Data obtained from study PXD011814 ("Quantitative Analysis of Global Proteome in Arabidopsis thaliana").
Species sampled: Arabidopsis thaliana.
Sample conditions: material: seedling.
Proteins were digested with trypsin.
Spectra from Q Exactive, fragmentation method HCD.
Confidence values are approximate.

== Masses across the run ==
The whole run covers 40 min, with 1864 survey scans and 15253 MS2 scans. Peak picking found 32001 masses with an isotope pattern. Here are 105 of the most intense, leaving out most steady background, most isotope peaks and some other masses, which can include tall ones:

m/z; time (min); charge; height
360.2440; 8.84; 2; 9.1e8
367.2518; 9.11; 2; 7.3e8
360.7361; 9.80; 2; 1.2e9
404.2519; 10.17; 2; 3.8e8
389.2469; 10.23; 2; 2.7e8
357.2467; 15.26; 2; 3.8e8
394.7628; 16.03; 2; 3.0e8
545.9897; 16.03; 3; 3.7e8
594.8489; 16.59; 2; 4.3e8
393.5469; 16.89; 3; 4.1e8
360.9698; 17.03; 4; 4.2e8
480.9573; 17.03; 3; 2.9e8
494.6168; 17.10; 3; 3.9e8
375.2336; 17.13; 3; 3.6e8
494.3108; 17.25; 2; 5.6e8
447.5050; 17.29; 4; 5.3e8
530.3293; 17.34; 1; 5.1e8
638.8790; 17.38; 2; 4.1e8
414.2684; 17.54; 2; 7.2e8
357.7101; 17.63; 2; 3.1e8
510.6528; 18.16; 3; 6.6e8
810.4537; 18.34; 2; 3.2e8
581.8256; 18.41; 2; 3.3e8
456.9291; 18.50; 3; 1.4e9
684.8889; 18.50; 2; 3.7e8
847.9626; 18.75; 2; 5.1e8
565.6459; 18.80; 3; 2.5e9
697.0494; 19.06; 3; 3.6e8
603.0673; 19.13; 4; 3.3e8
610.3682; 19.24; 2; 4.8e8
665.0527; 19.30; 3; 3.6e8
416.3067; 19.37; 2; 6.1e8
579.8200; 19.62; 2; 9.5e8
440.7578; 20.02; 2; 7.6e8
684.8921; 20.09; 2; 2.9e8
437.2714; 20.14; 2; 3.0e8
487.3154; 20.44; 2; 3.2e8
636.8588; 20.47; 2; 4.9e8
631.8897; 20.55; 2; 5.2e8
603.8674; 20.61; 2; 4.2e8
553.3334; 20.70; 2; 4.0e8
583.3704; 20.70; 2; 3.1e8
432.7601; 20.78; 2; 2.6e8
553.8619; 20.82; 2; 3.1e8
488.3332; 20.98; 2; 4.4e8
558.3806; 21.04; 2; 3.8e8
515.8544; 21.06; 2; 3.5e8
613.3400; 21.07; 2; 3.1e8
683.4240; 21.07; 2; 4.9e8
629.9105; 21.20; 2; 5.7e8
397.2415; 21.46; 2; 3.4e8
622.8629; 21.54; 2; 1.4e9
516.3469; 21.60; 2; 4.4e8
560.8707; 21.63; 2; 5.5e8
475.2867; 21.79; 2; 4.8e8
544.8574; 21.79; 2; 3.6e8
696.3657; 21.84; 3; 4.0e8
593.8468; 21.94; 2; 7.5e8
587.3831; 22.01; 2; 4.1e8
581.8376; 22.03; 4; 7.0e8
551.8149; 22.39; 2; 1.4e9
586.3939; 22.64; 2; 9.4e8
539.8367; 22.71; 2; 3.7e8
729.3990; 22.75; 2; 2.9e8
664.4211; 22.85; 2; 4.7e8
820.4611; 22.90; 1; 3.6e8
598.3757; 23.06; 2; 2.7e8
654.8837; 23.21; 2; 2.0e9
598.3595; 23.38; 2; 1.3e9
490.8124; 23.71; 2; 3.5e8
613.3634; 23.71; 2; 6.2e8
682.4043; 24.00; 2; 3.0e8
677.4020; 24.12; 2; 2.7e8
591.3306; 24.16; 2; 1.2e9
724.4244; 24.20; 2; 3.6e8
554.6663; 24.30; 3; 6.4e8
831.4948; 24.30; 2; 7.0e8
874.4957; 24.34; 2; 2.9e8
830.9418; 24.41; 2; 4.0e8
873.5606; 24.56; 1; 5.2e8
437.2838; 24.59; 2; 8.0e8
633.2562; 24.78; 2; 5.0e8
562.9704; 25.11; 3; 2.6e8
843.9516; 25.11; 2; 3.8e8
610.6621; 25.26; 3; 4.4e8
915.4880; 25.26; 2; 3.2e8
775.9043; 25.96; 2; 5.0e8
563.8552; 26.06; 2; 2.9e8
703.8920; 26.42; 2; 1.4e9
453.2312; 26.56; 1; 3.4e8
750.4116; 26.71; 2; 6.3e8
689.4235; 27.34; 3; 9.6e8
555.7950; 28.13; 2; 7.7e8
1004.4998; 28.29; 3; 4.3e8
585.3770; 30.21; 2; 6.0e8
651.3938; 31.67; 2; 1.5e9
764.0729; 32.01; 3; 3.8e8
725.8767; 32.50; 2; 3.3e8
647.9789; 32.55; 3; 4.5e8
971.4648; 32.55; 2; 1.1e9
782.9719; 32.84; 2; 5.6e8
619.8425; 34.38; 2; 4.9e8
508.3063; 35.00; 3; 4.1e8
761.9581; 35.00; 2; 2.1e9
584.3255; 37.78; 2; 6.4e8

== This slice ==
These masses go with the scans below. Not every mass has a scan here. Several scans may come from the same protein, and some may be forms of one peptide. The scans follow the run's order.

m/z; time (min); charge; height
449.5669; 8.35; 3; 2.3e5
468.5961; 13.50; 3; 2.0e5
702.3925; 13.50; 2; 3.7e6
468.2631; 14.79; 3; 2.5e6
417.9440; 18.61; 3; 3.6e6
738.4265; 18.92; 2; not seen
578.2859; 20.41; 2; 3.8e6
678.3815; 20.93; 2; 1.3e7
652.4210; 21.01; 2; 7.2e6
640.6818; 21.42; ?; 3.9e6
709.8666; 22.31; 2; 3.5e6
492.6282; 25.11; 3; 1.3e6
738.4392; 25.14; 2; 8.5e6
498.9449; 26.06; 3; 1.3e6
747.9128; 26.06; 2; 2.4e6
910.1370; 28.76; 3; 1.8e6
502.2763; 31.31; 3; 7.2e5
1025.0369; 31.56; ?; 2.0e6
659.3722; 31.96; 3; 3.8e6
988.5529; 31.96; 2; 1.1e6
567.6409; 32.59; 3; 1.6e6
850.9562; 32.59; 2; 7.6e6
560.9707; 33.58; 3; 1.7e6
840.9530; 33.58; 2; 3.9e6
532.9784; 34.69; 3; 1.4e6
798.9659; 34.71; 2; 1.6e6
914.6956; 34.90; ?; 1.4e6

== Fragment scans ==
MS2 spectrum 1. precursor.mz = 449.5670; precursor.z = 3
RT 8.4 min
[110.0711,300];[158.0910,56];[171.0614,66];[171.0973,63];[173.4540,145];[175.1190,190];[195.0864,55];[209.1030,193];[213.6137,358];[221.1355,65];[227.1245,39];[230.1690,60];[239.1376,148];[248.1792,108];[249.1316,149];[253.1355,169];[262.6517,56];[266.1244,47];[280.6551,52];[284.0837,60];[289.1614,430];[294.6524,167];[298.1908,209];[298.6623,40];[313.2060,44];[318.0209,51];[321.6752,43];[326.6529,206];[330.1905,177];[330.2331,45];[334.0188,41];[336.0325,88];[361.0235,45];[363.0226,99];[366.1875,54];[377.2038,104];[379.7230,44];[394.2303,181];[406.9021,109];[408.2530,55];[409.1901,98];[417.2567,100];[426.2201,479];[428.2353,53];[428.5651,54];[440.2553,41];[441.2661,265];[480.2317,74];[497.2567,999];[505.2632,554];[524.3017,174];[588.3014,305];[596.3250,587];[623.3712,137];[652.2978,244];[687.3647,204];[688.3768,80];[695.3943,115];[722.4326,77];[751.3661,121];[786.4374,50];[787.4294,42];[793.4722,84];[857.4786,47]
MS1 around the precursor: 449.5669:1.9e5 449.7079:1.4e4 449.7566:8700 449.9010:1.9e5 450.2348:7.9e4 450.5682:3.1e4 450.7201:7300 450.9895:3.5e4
Marked peaks: y1 +R at 175.1190, y3 +GG at 289.1614, y4 +H at 426.2201, y4++ at 213.6137, y5 +A at 497.2567, y5++ at 249.1316, y6 +V at 596.3250, y6++ at 298.6623, y7 +V at 695.3943, b1 +[TMT6plex]-M[Oxidation] at 377.2038, b2 +Q at 505.2632, b3 +M[Oxidation] at 652.2978, b4 +V at 751.3661, y1-NH3 at 158.0910, y4-NH3 at 409.1901, y5-NH3 at 480.2317, b2-CH4SO at 441.2661, b3-CH4SO at 588.3014, b4-CH4SO at 687.3647, b5-CH4SO at 786.4374, b6-CH4SO at 857.4786, parent-CH4SO+++ at 428.2353, internal-HG at 195.0864, internal-AH at 209.1030, internal-AHG at 266.1244, H immonium at 110.0711, whole tag at 230.1690
Ranked matches:
#1 [TMT6plex]-M[Oxidation]QM[Oxidation]VVAHGGR [high, 99%]
Source protein: ATP-dependent zinc metalloprotease FTSH 12, chloroplastic (FTSH12, Q9SAJ3)

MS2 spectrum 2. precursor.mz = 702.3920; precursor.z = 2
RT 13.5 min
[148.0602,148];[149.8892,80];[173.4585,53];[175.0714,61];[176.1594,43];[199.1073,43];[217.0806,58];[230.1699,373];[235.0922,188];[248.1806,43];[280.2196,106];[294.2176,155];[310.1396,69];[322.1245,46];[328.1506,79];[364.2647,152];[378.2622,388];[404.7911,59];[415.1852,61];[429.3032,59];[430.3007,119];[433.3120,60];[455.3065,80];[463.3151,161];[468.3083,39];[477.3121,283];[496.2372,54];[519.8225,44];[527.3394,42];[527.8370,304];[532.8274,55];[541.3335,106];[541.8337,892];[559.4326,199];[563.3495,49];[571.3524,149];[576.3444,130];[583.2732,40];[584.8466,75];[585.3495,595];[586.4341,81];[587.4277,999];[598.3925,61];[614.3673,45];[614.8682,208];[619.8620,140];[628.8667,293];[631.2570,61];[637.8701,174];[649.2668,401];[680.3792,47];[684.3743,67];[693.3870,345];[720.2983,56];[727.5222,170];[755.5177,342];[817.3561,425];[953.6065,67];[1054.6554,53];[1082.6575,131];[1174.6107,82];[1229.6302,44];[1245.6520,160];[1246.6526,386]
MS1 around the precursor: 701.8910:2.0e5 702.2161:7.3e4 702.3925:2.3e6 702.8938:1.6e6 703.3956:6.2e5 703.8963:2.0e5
Marked peaks: y1 +E at 148.0602, y2 +S at 235.0922, y3 +S at 322.1245, y6 +PTE at 649.2668, y7 +A at 720.2983, y8 +P at 817.3561, b1 +[TMT6plex]-K[TMT6plex] at 587.4277, b3 +PA at 755.5177, b5++ +PT at 477.3121, b6 +E at 1082.6575, b6++ at 541.8337, b7++ +S at 585.3495, b8++ +S at 628.8667, y2-H2O at 217.0806, y6-H2O at 631.2570, b5-H2O++ at 468.3083, b6-H2O++ at 532.8274, b7-H2O++ at 576.3444, b8-H2O++ at 619.8620, a1 at 559.4326, a3 at 727.5222, parent-H2O++ at 693.3870, internal-SS at 175.0714, internal-PT at 199.1073, internal-PTE-H2O at 310.1396, internal-PTE at 328.1506, internal-PTES at 415.1852, internal-PAPTE at 496.2372, internal-PAPTES at 583.2732, whole tag at 230.1699
Ranked matches:
#1 [TMT6plex]-K[TMT6plex]PAPTESSE [high, 99%]
Source protein: Protein RER1C (RER1C, Q9ZWI7)

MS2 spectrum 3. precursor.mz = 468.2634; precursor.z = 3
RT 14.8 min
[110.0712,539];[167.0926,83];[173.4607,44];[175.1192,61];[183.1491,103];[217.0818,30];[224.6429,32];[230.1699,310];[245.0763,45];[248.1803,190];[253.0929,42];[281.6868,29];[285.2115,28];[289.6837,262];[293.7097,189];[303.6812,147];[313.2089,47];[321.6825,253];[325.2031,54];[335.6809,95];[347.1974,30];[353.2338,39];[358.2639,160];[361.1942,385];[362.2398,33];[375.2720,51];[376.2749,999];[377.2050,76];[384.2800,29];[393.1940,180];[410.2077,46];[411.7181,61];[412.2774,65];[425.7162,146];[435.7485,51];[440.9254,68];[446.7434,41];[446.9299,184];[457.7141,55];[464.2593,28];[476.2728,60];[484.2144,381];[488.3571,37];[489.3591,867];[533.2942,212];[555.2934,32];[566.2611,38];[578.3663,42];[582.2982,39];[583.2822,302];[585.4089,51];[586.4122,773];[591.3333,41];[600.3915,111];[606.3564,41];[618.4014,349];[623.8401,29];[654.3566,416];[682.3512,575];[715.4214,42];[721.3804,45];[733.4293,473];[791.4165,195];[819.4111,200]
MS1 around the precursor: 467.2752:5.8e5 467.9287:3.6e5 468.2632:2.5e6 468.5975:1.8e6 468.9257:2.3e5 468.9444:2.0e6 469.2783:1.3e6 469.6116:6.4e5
Marked peaks: y1 +K[TMT6plex] at 376.2749, y2 +L at 489.3591, y3 +E at 618.4014, y4 +D at 733.4293, y5++ +H at 435.7485, y6++ +G at 464.2593, b1 +[TMT6plex]-M[Oxidation] at 377.2050, b2 +V at 476.2728, b3 +G at 533.2942, b4++ +H at 335.6809, b5++ +D at 393.1940, b6++ +E at 457.7141, y1-H2O at 358.2639, y3-H2O at 600.3915, y4-H2O at 715.4214, b2-CH4SO at 412.2774, b4-CH4SO at 606.3564, b5-CH4SO at 721.3804, parent-CH4SO+++ at 446.9299, H immonium at 110.0712, whole tag at 230.1699
Ranked matches:
#1 [TMT6plex]-M[Oxidation]VGHDELK[TMT6plex] [high, 99%]
Source protein: Vesicle-associated protein 2-2 (PVA22, B9DHD7)

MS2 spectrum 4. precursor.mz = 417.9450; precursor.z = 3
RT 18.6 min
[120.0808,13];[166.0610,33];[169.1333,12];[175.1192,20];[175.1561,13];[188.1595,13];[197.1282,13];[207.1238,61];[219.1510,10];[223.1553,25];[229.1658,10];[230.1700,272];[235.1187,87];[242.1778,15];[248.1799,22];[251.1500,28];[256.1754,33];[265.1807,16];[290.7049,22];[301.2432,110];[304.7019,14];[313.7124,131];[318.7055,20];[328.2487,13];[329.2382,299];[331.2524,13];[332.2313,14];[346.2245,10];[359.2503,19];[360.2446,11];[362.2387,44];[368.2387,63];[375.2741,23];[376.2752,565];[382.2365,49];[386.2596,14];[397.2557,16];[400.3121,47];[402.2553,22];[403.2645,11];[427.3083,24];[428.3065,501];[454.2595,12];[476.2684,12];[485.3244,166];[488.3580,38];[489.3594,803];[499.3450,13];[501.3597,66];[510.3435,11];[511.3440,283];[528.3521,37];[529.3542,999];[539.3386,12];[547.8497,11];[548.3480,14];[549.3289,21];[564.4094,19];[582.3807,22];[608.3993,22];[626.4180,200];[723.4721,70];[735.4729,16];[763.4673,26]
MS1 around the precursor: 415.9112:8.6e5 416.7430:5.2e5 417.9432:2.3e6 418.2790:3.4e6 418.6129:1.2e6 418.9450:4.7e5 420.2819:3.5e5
Marked peaks: y1 +K[TMT6plex] at 376.2752, y2 +L at 489.3594, y3++ +H at 313.7124, y4 +P at 723.4721, y4++ at 362.2387, b1 +[TMT6plex]-V at 329.2382, b2 +V at 428.3065, b3 +T at 529.3542, b5 +PH at 763.4673, b5++ at 382.2365, y1-NH3 at 359.2503, b3-H2O at 511.3440, b4-H2O at 608.3993, a1 at 301.2432, a2 at 400.3121, a3 at 501.3597, a5 at 735.4729, internal-PH-CO at 207.1238, internal-HL-CO at 223.1553, internal-PH at 235.1187, internal-HL at 251.1500, whole tag at 230.1700
Ranked matches:
#1 [TMT6plex]-VVTPHLK[TMT6plex] [high, 99%]
Source protein: Multiple inositol polyphosphate phosphatase 1 (At1g09870, Q941B2)

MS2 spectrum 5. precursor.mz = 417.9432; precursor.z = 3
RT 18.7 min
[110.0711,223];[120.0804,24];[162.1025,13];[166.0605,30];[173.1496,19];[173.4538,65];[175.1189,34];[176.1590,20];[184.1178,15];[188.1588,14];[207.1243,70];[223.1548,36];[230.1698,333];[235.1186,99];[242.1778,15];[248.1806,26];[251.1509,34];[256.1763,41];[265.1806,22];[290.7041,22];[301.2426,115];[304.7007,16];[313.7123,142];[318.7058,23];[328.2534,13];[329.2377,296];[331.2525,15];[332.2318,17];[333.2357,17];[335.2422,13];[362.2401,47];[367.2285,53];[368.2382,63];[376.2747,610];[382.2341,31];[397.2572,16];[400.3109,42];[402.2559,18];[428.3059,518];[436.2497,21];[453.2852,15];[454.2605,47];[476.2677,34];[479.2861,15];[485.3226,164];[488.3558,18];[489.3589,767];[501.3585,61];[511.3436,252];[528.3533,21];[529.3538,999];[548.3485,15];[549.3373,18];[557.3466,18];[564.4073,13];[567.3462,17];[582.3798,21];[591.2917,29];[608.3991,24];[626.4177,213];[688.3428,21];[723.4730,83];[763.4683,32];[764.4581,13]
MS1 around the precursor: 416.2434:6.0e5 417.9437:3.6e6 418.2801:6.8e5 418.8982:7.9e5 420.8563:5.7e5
Same precursor as scan 4 and at about the same time. Recurring here: scan 4's b3, b5, b5++, y1, y2, y3++, y4 and y4++.
Marked peaks: y1 +K[TMT6plex] at 376.2747, y2 +L at 489.3589, y3++ +H at 313.7123, y4 +P at 723.4730, y4++ at 362.2401, b1 +[TMT6plex]-V at 329.2377, b2 +V at 428.3059, b3 +T at 529.3538, b5 +PH at 763.4683, b5++ at 382.2341, b3-H2O at 511.3436, b4-H2O at 608.3991, a1 at 301.2426, a2 at 400.3109, a3 at 501.3585, internal-PH-CO at 207.1243, internal-HL-CO at 223.1548, internal-PH at 235.1186, internal-HL at 251.1509, H immonium at 110.0711, whole tag at 230.1698
Ranked matches:
#1 [TMT6plex]-VVTPHLK[TMT6plex] [high, 99%]
Source protein: Multiple inositol polyphosphate phosphatase 1 (At1g09870, Q941B2)

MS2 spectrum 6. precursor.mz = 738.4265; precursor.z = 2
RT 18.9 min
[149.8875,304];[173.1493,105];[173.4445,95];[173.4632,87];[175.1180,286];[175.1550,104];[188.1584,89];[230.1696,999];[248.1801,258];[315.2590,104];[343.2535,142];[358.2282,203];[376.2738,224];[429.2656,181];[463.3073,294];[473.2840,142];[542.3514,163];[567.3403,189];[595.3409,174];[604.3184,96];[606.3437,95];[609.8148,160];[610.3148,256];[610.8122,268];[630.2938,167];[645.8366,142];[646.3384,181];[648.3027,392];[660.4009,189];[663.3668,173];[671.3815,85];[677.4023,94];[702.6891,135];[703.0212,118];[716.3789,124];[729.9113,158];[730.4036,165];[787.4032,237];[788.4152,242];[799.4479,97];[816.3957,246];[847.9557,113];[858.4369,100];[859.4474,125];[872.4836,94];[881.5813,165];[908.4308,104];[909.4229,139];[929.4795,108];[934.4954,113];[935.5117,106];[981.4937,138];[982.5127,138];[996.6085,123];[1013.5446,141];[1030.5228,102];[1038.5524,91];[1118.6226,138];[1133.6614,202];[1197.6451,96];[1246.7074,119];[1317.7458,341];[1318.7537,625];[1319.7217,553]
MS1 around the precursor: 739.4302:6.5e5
Marked peaks: y1 +K[TMT6plex] at 376.2738, y2 +S at 463.3073, y4 +VD at 677.4023, y6 +EQ at 934.4954, y8 +AL at 1118.6226, b1 +[TMT6plex]-Q at 358.2282, b2 +A at 429.2656, b3 +L at 542.3514, b5 +EQ at 799.4479, b7 +VD at 1013.5446, parent-NH3++ at 729.9113, whole tag at 230.1696
Ranked matches:
#1 [TMT6plex]-QALEQVDSK[TMT6plex] [high, 99%]
Source protein: A_TM021B04.11 protein (A_TM021B04.11, O04645)

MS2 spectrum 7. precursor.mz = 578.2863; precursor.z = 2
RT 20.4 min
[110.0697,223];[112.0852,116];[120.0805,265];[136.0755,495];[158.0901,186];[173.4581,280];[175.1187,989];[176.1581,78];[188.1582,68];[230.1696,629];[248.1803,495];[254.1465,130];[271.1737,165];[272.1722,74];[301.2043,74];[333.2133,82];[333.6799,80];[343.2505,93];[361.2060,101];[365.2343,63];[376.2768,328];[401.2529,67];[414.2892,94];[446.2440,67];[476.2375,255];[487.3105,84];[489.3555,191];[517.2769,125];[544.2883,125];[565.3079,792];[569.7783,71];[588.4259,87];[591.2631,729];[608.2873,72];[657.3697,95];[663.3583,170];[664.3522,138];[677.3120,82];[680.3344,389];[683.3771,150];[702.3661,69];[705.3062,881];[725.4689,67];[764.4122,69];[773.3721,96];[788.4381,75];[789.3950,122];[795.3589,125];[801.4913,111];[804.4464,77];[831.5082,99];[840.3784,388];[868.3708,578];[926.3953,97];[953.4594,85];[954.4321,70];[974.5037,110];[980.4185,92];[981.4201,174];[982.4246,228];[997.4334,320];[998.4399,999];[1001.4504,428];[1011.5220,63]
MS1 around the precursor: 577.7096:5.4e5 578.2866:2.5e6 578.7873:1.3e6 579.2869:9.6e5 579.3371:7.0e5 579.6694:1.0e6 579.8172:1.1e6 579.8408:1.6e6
Marked peaks: y1 +R at 175.1187, y4 +NYL at 565.3079, y5 +D at 680.3344, y6 +D at 795.3589, b1 +[TMT6plex]-M at 361.2060, b2 +D at 476.2375, b3 +D at 591.2631, b4 +N at 705.3062, b5 +Y at 868.3708, y1-NH3 at 158.0901, y2-NH3 at 271.1737, a1 at 333.2133, a4 at 677.3120, a5 at 840.3784, R-NH3 immonium at 112.0852, Y immonium at 136.0755, whole tag at 230.1696
Ranked matches:
#1 [TMT6plex]-MDDNYLR [high, 99%]
Source protein: Shikimate O-hydroxycinnamoyltransferase (HST, Q9FI78)

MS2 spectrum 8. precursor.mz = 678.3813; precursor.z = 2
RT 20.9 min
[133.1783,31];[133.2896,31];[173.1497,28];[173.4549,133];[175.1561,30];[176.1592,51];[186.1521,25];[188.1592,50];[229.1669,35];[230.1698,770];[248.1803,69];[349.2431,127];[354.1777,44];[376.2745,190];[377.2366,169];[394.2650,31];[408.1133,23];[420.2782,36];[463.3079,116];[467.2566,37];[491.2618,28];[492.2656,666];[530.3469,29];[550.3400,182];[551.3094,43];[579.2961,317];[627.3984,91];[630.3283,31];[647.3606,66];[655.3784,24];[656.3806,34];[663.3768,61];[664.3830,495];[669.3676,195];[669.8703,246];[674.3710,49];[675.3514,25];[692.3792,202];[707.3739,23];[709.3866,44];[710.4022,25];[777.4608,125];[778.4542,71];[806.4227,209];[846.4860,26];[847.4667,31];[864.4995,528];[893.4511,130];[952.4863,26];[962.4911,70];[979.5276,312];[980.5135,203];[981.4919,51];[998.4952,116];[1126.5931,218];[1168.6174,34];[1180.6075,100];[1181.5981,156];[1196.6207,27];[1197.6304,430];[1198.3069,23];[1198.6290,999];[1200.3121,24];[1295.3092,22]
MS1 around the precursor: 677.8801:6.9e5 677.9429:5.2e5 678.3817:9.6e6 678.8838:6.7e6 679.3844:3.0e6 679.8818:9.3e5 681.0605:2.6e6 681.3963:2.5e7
Marked peaks: y1 +K[TMT6plex] at 376.2745, y2 +S at 463.3079, y3 +S at 550.3400, y4 +N at 664.3830, y5 +I at 777.4608, y6 +S at 864.4995, y7 +D at 979.5276, b1 +[TMT6plex]-F at 377.2366, b2 +D at 492.2656, b3 +S at 579.2961, b4 +I at 692.3792, b5 +N at 806.4227, b6 +S at 893.4511, y4-NH3 at 647.3606, y6-H2O at 846.4860, y6-NH3 at 847.4667, b4-H2O at 674.3710, b7-H2O at 962.4911, a1 at 349.2431, a3 at 551.3094, parent-H2O++ at 669.3676, parent-NH3++ at 669.8703, whole tag at 230.1698
Ranked matches:
#1 [TMT6plex]-FDSINSSK[TMT6plex] [high, 99%]
Source protein: Calcium-binding EF hand family protein (ATEH1, Q9LM78)

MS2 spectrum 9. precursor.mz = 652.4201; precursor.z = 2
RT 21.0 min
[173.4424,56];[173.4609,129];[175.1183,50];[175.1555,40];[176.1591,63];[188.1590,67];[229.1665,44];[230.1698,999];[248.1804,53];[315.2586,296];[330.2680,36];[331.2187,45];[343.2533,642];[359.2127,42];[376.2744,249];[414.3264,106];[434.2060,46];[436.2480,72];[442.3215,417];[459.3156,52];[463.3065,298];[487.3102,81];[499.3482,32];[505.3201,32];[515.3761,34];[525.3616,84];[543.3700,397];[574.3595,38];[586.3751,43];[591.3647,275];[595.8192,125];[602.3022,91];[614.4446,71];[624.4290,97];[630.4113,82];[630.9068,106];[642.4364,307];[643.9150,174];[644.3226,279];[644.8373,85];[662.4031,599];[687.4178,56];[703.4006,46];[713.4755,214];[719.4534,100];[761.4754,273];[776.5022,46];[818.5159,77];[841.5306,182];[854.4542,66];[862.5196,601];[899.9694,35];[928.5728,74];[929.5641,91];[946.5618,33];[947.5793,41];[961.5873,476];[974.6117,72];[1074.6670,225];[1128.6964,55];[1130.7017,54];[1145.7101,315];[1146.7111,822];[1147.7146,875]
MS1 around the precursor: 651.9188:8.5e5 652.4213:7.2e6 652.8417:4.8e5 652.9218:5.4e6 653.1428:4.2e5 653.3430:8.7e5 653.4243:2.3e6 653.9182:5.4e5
Marked peaks: y1 +K[TMT6plex] at 376.2744, y2 +S at 463.3065, y3 +Q at 591.3647, y4 +A at 662.4031, y5 +V at 761.4754, y6 +T at 862.5196, y7 +V at 961.5873, b1 +[TMT6plex]-L at 343.2533, b2 +V at 442.3215, b3 +T at 543.3700, b4 +V at 642.4364, b5 +A at 713.4755, b6 +Q at 841.5306, b7 +S at 928.5728, b3-H2O at 525.3616, b4-H2O at 624.4290, a1 at 315.2586, a2 at 414.3264, a3 at 515.3761, a4 at 614.4446, whole tag at 230.1698
Ranked matches:
#1 [TMT6plex]-LVTVAQSK[TMT6plex] [high, 99%]
Source protein: Calcium-binding EF hand family protein (ATEH1, Q9LM78)

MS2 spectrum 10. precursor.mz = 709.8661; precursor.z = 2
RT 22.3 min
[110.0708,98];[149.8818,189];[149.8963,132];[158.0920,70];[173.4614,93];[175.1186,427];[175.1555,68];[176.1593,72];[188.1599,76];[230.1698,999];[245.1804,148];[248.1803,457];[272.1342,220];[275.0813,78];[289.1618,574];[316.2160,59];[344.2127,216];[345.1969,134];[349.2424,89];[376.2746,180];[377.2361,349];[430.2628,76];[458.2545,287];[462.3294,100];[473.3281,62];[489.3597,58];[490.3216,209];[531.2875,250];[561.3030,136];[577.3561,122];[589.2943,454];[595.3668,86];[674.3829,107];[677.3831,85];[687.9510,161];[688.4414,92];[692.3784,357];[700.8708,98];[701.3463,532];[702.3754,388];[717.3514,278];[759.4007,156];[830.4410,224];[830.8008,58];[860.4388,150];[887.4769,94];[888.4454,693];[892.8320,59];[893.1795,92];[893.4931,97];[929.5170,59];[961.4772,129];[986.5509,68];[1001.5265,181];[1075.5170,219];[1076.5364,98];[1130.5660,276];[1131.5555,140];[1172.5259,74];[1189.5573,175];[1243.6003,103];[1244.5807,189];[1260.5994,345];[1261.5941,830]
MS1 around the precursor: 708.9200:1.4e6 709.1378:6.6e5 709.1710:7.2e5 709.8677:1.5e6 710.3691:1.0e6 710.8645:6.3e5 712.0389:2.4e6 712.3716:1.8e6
Marked peaks: y1 +R at 175.1186, y2 +N at 289.1618, y4 +IE at 531.2875, y6 +GE at 717.3514, y7 +I at 830.4410, y8 +M at 961.4772, y9 +N at 1075.5170, b1 +[TMT6plex]-N at 344.2127, b2 +N at 458.2545, b3 +M at 589.2943, b4 +I at 702.3754, b5 +G at 759.4007, b6 +E at 888.4454, b7 +I at 1001.5265, b8 +E at 1130.5660, y1-NH3 at 158.0920, y2-NH3 at 272.1342, a1 at 316.2160, a2 at 430.2628, a3 at 561.3030, a4 at 674.3829, parent-NH3++ at 701.3463, whole tag at 230.1698
Ranked matches:
#1 [TMT6plex]-NNMIGEIENR [high, 99%]
Source protein: Protein CHUP1, chloroplastic (CHUP1, Q9LI74)

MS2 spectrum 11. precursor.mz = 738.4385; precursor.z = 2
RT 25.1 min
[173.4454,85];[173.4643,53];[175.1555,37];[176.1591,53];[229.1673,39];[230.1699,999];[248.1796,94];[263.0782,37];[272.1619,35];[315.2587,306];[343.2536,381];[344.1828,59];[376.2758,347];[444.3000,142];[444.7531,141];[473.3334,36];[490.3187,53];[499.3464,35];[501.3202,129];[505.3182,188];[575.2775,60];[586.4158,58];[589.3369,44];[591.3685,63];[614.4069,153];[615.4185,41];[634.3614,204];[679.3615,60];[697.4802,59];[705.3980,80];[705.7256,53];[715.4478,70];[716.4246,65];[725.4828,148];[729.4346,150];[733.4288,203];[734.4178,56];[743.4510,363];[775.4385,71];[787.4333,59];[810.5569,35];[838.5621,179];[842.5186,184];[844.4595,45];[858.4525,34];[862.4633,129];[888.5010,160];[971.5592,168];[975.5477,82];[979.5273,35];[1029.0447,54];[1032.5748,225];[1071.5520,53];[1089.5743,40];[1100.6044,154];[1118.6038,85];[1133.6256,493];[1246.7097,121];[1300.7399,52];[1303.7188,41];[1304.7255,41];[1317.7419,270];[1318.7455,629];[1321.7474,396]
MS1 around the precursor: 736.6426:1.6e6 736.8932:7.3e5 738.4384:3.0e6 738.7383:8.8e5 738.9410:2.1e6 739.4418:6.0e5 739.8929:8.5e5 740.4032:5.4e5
Marked peaks: y1 +K[TMT6plex] at 376.2758, y2 +E at 505.3182, y3 +E at 634.3614, y4 +V at 733.4288, y5 +E at 862.4633, y6 +L at 975.5477, y7 +G at 1032.5748, y8 +T at 1133.6256, b1 +[TMT6plex]-I at 343.2536, b2 +T at 444.3000, b3 +G at 501.3202, b4 +L at 614.4069, b5 +E at 743.4510, b6 +V at 842.5186, b7 +E at 971.5592, b8 +E at 1100.6044, y5-H2O at 844.4595, a1 at 315.2587, a3 at 473.3334, a4 at 586.4158, parent-H2O++ at 729.4346, internal-TGL at 272.1619, whole tag at 230.1699
Ranked matches:
#1 [TMT6plex]-ITGLEVEEK[TMT6plex] [high, 99%]
Source protein: ATP-dependent zinc metalloprotease FTSH 12, chloroplastic (FTSH12, Q9SAJ3)

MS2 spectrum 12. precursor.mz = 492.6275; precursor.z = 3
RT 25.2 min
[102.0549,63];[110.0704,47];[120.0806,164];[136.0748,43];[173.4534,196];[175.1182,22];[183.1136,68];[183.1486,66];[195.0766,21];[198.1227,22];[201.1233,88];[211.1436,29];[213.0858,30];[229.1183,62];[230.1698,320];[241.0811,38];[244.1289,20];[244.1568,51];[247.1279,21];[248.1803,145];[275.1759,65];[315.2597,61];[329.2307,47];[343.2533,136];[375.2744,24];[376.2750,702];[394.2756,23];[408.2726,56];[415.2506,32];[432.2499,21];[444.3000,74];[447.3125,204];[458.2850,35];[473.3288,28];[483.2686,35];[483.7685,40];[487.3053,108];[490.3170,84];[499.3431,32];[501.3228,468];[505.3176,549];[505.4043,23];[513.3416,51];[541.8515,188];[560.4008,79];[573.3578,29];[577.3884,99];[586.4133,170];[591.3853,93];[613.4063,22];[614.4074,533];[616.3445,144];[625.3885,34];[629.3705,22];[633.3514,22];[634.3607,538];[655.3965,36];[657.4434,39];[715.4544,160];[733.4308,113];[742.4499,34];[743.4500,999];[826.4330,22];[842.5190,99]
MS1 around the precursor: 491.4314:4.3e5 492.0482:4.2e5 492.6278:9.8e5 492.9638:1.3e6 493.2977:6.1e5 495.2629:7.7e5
The same neutral mass as scan 11, in a different charge state and at about the same time. Shared peaks include that scan's b3, b4, b5, b6, y1, y2, y3 and y4.
Marked peaks: y1 +K[TMT6plex] at 376.2750, y2 +E at 505.3176, y3 +E at 634.3607, y4 +V at 733.4308, b1 +[TMT6plex]-I at 343.2533, b2 +T at 444.3000, b3 +G at 501.3228, b4 +L at 614.4074, b5 +E at 743.4500, b6 +V at 842.5190, y2-H2O at 487.3053, y2-H2O++ at 244.1568, y3-H2O at 616.3445, a1 at 315.2597, a3 at 473.3288, a4 at 586.4133, a5 at 715.4544, internal-EV-CO at 201.1233, internal-EV at 229.1183, E immonium at 102.0549, whole tag at 230.1698
Ranked matches:
#1 [TMT6plex]-ITGLEVEEK[TMT6plex] [high, 99%]
Source protein: ATP-dependent zinc metalloprotease FTSH 12, chloroplastic (FTSH12, Q9SAJ3)

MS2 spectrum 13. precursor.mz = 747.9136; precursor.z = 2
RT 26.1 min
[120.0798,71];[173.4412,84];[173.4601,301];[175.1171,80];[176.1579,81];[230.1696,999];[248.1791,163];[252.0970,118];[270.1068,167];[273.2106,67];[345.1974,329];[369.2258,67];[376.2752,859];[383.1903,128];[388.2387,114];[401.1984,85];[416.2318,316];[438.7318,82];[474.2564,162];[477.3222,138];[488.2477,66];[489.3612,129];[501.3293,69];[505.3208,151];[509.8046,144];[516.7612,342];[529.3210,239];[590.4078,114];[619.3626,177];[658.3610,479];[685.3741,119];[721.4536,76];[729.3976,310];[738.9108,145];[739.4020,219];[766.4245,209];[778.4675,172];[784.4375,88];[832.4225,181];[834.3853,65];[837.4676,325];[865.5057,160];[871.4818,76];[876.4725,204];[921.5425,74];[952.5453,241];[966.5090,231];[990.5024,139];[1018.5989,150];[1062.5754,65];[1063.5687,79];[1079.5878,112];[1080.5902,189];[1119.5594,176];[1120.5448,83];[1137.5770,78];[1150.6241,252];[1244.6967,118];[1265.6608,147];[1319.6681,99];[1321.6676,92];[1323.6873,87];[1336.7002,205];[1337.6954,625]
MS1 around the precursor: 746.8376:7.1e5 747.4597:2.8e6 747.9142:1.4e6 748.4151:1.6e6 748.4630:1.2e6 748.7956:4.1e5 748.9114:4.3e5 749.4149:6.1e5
Marked peaks: y1 +K[TMT6plex] at 376.2752, y2 +E at 505.3208, y3 +N at 619.3626, y4 +F at 766.4245, y5 +A at 837.4676, y6 +E at 966.5090, y7 +L at 1079.5878, y8 +A at 1150.6241, b1 +[TMT6plex]-D at 345.1974, b2 +A at 416.2318, b3 +L at 529.3210, b4 +E at 658.3610, b5 +A at 729.3976, b6 +F at 876.4725, b7 +N at 990.5024, b8 +E at 1119.5594, y7-NH3 at 1062.5754, a2 at 388.2387, a3 at 501.3293, parent-H2O++ at 738.9108, parent-NH3++ at 739.4020, F immonium at 120.0798, whole tag at 230.1696
Ranked matches:
#1 [TMT6plex]-DALEAFNEK[TMT6plex] [high, 99%]
Source protein: 1,4-alpha-glucan branching enzyme (AT9943_LOCUS18239, A0A7G2F5C1)

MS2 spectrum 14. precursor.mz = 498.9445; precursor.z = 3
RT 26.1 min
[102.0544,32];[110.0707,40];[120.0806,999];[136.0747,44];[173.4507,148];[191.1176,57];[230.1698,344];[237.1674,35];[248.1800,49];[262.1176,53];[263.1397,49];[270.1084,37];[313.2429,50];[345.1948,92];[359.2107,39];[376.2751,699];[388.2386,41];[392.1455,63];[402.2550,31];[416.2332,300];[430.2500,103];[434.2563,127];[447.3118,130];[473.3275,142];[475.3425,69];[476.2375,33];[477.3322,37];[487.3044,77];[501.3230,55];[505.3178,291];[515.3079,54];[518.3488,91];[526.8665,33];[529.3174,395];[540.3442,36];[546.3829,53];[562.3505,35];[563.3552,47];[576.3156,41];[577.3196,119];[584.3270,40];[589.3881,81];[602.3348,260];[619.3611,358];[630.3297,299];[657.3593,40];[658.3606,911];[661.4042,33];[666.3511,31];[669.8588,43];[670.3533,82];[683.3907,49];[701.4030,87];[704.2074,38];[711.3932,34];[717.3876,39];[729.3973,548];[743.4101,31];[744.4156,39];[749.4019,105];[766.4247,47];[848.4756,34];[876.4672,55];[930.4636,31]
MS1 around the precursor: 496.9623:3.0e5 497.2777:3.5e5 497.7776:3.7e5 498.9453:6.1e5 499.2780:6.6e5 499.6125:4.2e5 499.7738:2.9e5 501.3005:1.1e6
The same neutral mass as scan 13, at another charge and at about the same time. The peaks in common include scan 13's b3, b4, b5, b6, y1, y2, y3 and y4.
Marked peaks: y1 +K[TMT6plex] at 376.2751, y2 +E at 505.3178, y3 +N at 619.3611, y4 +F at 766.4247, b1 +[TMT6plex]-D at 345.1948, b2 +A at 416.2332, b3 +L at 529.3174, b4 +E at 658.3606, b5 +A at 729.3973, b6 +F at 876.4672, y2-H2O at 487.3044, y3-NH3 at 602.3348, y4-NH3 at 749.4019, b5-H2O at 711.3932, a2 at 388.2386, a3 at 501.3230, a5 at 701.4030, a6 at 848.4756, internal-FN at 262.1176, E immonium at 102.0544, F immonium at 120.0806, whole tag at 230.1698
Ranked matches:
#1 [TMT6plex]-DALEAFNEK[TMT6plex] [high, 99%]
Source protein: 1,4-alpha-glucan branching enzyme (AT9943_LOCUS18239, A0A7G2F5C1)

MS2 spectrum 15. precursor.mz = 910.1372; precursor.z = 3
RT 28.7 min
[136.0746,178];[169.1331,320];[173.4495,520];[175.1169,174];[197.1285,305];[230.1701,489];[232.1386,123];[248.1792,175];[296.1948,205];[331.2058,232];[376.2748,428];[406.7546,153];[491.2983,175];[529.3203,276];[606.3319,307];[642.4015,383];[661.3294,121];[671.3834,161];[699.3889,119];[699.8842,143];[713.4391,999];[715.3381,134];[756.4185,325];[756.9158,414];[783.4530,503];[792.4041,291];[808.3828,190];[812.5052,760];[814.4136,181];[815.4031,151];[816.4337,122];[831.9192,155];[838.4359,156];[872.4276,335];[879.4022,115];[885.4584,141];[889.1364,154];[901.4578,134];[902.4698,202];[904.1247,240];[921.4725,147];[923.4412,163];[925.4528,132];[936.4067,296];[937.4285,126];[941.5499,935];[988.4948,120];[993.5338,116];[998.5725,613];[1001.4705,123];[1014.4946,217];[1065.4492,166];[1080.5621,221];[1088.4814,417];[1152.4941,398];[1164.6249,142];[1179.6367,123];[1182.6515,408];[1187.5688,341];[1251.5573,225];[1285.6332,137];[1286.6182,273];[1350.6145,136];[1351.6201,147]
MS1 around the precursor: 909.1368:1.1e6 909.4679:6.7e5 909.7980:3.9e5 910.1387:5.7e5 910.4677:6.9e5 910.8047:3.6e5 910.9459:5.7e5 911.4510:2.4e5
Marked peaks: y1 +R at 175.1169, y2 +G at 232.1386, y3 +V at 331.2058, y8 at 879.4022, y9 +G at 936.4067, y10 +E at 1065.4492, y11 +S at 1152.4941, y12 +V at 1251.5573, y13 +V at 1350.6145, b3 +[TMT6plex]-DAI at 529.3203, b4 +L at 642.4015, b5 +A at 713.4391, b6 +V at 812.5052, b7 +E at 941.5499, b8 +G at 998.5725, b10 +PS at 1182.6515, y8-CH4SO at 815.4031, y16-H2O++ at 808.3828, b10-H2O at 1164.6249, parent-H2O+++ at 904.1247, internal-PV-CO at 169.1331, internal-PV at 197.1285, internal-PVV at 296.1948, whole tag at 230.1701, y13 13C at 1351.6201
Ranked matches:
#1 [TMT6plex]-DAILAVEGPSPVVVSEGANTM[Oxidation]DVGR [high, 99%]
Source protein: 2-hydroxyacyl-CoA lyase (HACL, Q9LF46)

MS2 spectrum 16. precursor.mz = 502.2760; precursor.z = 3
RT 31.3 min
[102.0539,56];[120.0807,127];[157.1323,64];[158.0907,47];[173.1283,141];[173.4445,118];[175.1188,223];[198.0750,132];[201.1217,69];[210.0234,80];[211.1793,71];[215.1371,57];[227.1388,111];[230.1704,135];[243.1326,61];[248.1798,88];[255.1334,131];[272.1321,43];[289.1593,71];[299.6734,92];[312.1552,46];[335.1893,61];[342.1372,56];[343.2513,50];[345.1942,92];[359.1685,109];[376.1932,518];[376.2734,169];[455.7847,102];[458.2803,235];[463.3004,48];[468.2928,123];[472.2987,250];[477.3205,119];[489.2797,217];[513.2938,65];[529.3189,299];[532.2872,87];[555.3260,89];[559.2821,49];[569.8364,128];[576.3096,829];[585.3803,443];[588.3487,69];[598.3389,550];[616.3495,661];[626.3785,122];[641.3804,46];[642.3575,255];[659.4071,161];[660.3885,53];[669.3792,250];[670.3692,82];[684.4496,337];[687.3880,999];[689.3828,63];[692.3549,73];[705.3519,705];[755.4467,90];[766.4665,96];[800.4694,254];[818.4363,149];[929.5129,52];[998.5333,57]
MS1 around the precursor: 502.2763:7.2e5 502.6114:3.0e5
Marked peaks: y1 +R at 175.1188, y2 +N at 289.1593, y3 +S at 376.1932, y4 +I at 489.2797, y5 +S at 576.3096, y6 +E at 705.3519, y7 +L at 818.4363, b1 +[TMT6plex]-D at 345.1942, b2 +I at 458.2803, b3 +A at 529.3189, b4 +S at 616.3495, b5 +A at 687.3880, b6 +L at 800.4694, b7 +E at 929.5129, y1-NH3 at 158.0907, y2-NH3 at 272.1321, y3-NH3 at 359.1685, y5-NH3 at 559.2821, b4-H2O at 598.3389, b5-H2O at 669.3792, b8-H2O at 998.5333, internal-SI-CO at 173.1283, internal-SI at 201.1217, internal-LE-CO at 215.1371, internal-LE at 243.1326, E immonium at 102.0539, whole tag at 230.1704
Ranked matches:
#1 [TMT6plex]-DIASALESISNR [high, 99%]
Source protein: a variant or close relative of TBCC domain-containing protein 1 (AXX17_At3g52470, A0A178VHF8)

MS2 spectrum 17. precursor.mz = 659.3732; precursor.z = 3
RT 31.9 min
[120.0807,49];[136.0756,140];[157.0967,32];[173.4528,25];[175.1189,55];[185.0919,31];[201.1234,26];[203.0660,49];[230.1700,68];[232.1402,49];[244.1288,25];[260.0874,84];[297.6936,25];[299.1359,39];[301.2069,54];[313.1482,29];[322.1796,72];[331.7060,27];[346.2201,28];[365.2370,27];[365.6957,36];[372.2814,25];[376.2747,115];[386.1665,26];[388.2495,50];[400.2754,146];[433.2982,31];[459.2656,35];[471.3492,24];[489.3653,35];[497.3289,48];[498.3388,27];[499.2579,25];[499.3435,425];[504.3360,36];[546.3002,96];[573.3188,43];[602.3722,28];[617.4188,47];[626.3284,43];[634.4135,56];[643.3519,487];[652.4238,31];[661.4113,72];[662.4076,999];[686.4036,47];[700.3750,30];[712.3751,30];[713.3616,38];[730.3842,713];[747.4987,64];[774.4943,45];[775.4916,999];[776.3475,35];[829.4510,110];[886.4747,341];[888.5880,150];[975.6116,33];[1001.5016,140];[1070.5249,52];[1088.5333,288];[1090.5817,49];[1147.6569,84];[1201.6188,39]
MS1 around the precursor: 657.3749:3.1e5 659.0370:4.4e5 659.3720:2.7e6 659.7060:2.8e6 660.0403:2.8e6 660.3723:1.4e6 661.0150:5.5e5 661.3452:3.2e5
Marked peaks: y1 +R at 175.1189, y2 +G at 232.1402, y4 +NI at 459.2656, y5 +S at 546.3002, y6 +P at 643.3519, y6++ at 322.1796, y7 +S at 730.3842, y7++ at 365.6957, y8 +V at 829.4510, y9 +G at 886.4747, y10 +D at 1001.5016, y11 +S at 1088.5333, y12 +I at 1201.6188, b1 +[TMT6plex]-A at 301.2069, b2 +V at 400.2754, b3 +V at 499.3435, b4 +Y at 662.4076, b5 +L at 775.4916, b7 +IS at 975.6116, b9 +DG at 1147.6569, y6-NH3 at 626.3284, y7-H2O at 712.3751, y7-NH3 at 713.3616, y11-H2O at 1070.5249, a2 at 372.2814, a3 at 471.3492, a4 at 634.4135, a5 at 747.4987, internal-GV at 157.0967, internal-SP at 185.0919, internal-IS at 201.1234, internal-SD at 203.0660, internal-GVS at 244.1288, internal-SDG at 260.0874, internal-PSN at 299.1359, internal-SPSN at 386.1665, Y immonium at 136.0756, whole tag at 230.1700
Ranked matches:
#1 [TMT6plex]-AVVYLISDGVSPSNIGR [high, 99%]
Source protein: Alanine--tRNA ligase, chloroplastic/mitochondrial (EMB86, Q9FFC7)

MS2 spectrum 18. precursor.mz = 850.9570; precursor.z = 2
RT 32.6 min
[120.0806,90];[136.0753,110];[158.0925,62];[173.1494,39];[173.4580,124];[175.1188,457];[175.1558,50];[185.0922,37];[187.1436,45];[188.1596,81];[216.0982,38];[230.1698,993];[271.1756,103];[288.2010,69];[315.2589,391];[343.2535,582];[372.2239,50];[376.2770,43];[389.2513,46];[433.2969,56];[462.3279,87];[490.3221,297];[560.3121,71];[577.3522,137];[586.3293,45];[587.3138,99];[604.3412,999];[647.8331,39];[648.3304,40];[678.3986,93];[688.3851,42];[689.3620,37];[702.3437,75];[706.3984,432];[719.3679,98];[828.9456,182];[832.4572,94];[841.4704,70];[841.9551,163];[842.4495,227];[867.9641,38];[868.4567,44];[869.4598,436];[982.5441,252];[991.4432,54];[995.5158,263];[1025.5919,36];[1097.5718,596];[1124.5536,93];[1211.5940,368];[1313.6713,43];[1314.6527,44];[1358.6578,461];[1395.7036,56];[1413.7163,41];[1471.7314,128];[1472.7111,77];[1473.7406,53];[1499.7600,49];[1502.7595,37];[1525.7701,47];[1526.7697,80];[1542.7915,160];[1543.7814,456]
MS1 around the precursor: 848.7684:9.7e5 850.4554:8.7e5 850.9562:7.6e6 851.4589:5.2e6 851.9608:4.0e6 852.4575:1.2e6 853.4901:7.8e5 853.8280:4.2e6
Marked peaks: y1 +R at 175.1188, y2 +I at 288.2010, y3 +T at 389.2513, y5 +NT at 604.3412, y6 +D at 719.3679, y7 +L at 832.4572, y8 +Y at 995.5158, y9 +E at 1124.5536, y11 +FS at 1358.6578, b1 +[TMT6plex]-L at 343.2535, b2 +F at 490.3221, b3 +S at 577.3522, b4 +E at 706.3984, b5 +Y at 869.4598, b6 +L at 982.5441, b7 +D at 1097.5718, b10 +NTT at 1413.7163, y1-NH3 at 158.0925, y2-NH3 at 271.1756, y3-NH3 at 372.2239, y5-H2O at 586.3293, y5-NH3 at 587.3138, y6-NH3 at 702.3437, b4-H2O at 688.3851, b10-H2O at 1395.7036, a1 at 315.2589, a2 at 462.3279, a4 at 678.3986, a5 at 841.4704, parent-H2O++ at 841.9551, parent-NH3++ at 842.4495, internal-NT at 216.0982, F immonium at 120.0806, Y immonium at 136.0753, whole tag at 230.1698
Ranked matches:
#1 [TMT6plex]-LFSEYLDNTTIR [high, 99%]
Source protein: Aldehyde dehydrogenase family 3 member I1, chloroplastic (ALDH3I1, Q8W033)

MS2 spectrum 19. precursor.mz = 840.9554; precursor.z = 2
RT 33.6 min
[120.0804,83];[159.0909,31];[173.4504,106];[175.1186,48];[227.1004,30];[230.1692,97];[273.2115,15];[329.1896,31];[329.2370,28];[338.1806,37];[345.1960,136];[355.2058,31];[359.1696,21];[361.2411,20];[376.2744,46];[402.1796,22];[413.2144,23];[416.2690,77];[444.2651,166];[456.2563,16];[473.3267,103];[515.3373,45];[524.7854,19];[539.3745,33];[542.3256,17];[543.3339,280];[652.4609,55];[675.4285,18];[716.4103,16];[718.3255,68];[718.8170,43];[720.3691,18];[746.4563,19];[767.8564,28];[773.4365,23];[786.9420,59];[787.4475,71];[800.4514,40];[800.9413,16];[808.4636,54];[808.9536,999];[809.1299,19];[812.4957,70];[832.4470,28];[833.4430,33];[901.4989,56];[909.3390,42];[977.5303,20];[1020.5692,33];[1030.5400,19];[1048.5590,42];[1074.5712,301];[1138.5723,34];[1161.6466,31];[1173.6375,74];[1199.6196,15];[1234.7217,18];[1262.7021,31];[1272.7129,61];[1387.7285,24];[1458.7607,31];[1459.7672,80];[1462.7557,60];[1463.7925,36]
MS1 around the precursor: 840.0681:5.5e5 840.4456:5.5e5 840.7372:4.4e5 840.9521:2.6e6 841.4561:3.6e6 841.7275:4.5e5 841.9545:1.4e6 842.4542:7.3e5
Marked peaks: y1 +R at 175.1186, y9 at 1138.5723, b1 +[TMT6plex]-D at 345.1960, b2 +V at 444.2651, b3 +V at 543.3339, b5 +PF at 787.4475, b6 +N at 901.4989, b7 +F at 1048.5590, b8 +L at 1161.6466, b9 +T at 1262.7021, y3-CH4SO at 355.2058, y3-NH3 at 402.1796, y4-CH4SO at 456.2563, y6-CH4SO at 716.4103, y9-CH4SO at 1074.5712, y10-CH4SO at 1173.6375, y11-CH4SO at 1272.7129, b7-H2O at 1030.5400, a2 at 416.2690, a3 at 515.3373, a7 at 1020.5692, parent-CH4SO++ at 808.9536, parent-NH3++ at 832.4470, internal-PFN at 359.1696, internal-PFNFLT at 720.3691, F immonium at 120.0804, whole tag at 230.1692
Ranked matches:
#1 [TMT6plex]-DVVPFNFLTPM[Oxidation]R [high, 99%]
Source protein: 2-hydroxyacyl-CoA lyase (HACL, Q9LF46)

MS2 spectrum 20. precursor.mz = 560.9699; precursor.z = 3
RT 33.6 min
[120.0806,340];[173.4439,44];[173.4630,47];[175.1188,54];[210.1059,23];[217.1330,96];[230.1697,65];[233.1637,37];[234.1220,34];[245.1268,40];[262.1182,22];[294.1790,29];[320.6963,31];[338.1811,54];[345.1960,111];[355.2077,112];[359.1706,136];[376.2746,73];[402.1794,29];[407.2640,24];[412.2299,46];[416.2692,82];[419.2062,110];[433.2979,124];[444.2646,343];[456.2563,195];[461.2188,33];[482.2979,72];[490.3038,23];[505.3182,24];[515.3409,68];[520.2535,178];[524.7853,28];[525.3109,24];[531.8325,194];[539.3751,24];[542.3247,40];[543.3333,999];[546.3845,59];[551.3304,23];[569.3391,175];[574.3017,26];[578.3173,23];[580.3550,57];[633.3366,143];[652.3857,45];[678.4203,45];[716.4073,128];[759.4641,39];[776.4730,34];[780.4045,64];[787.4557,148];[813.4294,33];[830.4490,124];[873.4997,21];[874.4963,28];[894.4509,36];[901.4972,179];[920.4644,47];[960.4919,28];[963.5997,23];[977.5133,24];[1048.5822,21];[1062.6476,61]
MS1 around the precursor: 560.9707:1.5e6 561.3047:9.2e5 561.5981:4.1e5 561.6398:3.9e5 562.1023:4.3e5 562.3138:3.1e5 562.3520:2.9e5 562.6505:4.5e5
Same neutral mass as scan 19, at another charge and at about the same time. The peaks in common include scan 19's b1, b2, b3, b5, b6 and y1.
Marked peaks: y1 +R at 175.1188, y3 +PM[Oxidation] at 419.2062, y3++ at 210.1059, y4 +T at 520.2535, y5 +L at 633.3366, y6 +F at 780.4045, y7 +N at 894.4509, b1 +[TMT6plex]-D at 345.1960, b2 +V at 444.2646, b3 +V at 543.3333, b5 +PF at 787.4557, b6 +N at 901.4972, y3-CH4SO at 355.2077, y3-NH3 at 402.1794, y4-CH4SO at 456.2563, y5-CH4SO at 569.3391, y6-CH4SO at 716.4073, y7-CH4SO at 830.4490, y8-CH4SO at 977.5133, a2 at 416.2692, a3 at 515.3409, a5 at 759.4641, a6 at 873.4997, internal-PF-CO at 217.1330, internal-FN-CO at 234.1220, internal-PF at 245.1268, internal-FN at 262.1182, internal-PFN at 359.1706, F immonium at 120.0806, whole tag at 230.1697
Ranked matches:
#1 [TMT6plex]-DVVPFNFLTPM[Oxidation]R [high, 99%]
Source protein: 2-hydroxyacyl-CoA lyase (HACL, Q9LF46)

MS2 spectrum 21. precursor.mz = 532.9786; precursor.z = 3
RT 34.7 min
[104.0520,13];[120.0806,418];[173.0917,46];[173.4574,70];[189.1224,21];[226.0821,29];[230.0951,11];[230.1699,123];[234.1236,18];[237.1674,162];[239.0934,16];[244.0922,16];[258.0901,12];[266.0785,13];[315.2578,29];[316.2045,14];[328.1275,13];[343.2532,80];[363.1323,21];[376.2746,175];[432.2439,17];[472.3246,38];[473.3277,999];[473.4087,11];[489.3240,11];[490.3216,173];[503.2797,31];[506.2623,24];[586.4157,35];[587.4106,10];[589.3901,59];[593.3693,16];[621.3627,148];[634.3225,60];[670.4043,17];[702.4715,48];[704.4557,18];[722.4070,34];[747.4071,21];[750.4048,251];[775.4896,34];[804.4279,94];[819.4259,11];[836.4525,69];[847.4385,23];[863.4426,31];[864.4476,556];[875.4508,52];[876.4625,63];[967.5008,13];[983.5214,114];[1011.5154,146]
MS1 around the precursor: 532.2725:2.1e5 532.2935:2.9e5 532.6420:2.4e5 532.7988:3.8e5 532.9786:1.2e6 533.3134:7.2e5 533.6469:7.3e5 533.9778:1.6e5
Marked peaks: y1 +K[TMT6plex] at 376.2746, y2 +P at 473.3277, y2++ at 237.1674, y3 +L at 586.4157, b1 +[TMT6plex]-I at 343.2532, b2 +F at 490.3216, b3 +M at 621.3627, b4 +E at 750.4048, b5 +N at 864.4476, b6 +F at 1011.5154, a1 at 315.2578, a3 at 593.3693, a4 at 722.4070, a5 at 836.4525, a6 at 983.5214, internal-EN-H2O at 226.0821, internal-EN at 244.0922, M immonium at 104.0520, F immonium at 120.0806, whole tag at 230.1699
Ranked matches:
#1 [TMT6plex]-IFMENFLPK[TMT6plex] [high, 99%]
Source protein: Cystathionine gamma-synthase 1, chloroplastic (CGS1, P55217)

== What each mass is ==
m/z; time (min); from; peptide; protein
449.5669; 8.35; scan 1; [TMT6plex]-M[Oxidation]QM[Oxidation]VVAHGGR; FTSH12
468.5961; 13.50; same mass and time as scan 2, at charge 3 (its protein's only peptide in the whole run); [TMT6plex]-K[TMT6plex]PAPTESSE; RER1C (rests on one peptide)
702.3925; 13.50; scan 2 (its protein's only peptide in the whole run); [TMT6plex]-K[TMT6plex]PAPTESSE; RER1C (rests on one peptide)
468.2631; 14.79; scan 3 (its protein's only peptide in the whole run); [TMT6plex]-M[Oxidation]VGHDELK[TMT6plex]; PVA22 (rests on one peptide)
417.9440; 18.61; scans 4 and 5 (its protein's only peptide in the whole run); [TMT6plex]-VVTPHLK[TMT6plex]; Multiple inositol polyphosphate phosphatase 1 (Q941B2) (rests on one peptide)
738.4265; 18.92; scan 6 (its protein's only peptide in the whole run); [TMT6plex]-QALEQVDSK[TMT6plex]; A_TM021B04.11 protein (O04645) (rests on one peptide)
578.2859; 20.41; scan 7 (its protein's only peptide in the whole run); [TMT6plex]-MDDNYLR; HST (rests on one peptide)
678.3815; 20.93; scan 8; [TMT6plex]-FDSINSSK[TMT6plex]; ATEH1
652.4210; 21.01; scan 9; [TMT6plex]-LVTVAQSK[TMT6plex]; ATEH1
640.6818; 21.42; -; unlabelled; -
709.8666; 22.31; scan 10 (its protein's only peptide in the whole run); [TMT6plex]-NNMIGEIENR; CHUP1 (rests on one peptide)
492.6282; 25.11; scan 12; [TMT6plex]-ITGLEVEEK[TMT6plex]; FTSH12
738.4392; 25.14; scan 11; [TMT6plex]-ITGLEVEEK[TMT6plex]; FTSH12
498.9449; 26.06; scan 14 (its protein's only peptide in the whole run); [TMT6plex]-DALEAFNEK[TMT6plex]; 1,4-alpha-glucan branching enzyme (A0A7G2F5C1) (rests on one peptide)
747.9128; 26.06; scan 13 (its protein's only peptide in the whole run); [TMT6plex]-DALEAFNEK[TMT6plex]; 1,4-alpha-glucan branching enzyme (A0A7G2F5C1) (rests on one peptide)
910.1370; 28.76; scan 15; [TMT6plex]-DAILAVEGPSPVVVSEGANTM[Oxidation]DVGR; HACL
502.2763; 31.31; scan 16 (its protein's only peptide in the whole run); [TMT6plex]-DIASALESISNR; a variant or close relative of TBCC domain-containing protein 1 (A0A178VHF8) (rests on one peptide)
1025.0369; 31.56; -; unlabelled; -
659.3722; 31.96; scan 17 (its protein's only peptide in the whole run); [TMT6plex]-AVVYLISDGVSPSNIGR; EMB86 (rests on one peptide)
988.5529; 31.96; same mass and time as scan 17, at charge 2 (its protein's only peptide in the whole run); [TMT6plex]-AVVYLISDGVSPSNIGR; EMB86 (rests on one peptide)
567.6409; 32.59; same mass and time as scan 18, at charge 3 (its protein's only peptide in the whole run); [TMT6plex]-LFSEYLDNTTIR; ALDH3I1 (rests on one peptide)
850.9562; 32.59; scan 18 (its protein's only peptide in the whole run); [TMT6plex]-LFSEYLDNTTIR; ALDH3I1 (rests on one peptide)
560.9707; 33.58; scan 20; [TMT6plex]-DVVPFNFLTPM[Oxidation]R; HACL
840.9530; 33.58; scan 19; [TMT6plex]-DVVPFNFLTPM[Oxidation]R; HACL
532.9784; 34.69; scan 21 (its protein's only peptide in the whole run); [TMT6plex]-IFMENFLPK[TMT6plex]; CGS1 (rests on one peptide)
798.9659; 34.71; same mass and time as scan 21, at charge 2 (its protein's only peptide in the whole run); [TMT6plex]-IFMENFLPK[TMT6plex]; CGS1 (rests on one peptide)
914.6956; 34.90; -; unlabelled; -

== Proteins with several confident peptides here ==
- Scans 1, 11 and 12: 2 peptides of ATP-dependent zinc metalloprotease FTSH 12, chloroplastic (FTSH12, Q9SAJ3). These scans cover residues 822-831 and 953-961 of its 1008 residues.
- Scans 8 and 9: 2 peptides of Calcium-binding EF hand family protein (ATEH1, Q9LM78). These scans cover residues 71-78 and 920-927 of its 1019 residues.
- Scans 15, 19 and 20: 2 peptides of 2-hydroxyacyl-CoA lyase (HACL, Q9LF46). These scans cover residues 373-384 and 388-412 of its 572 residues.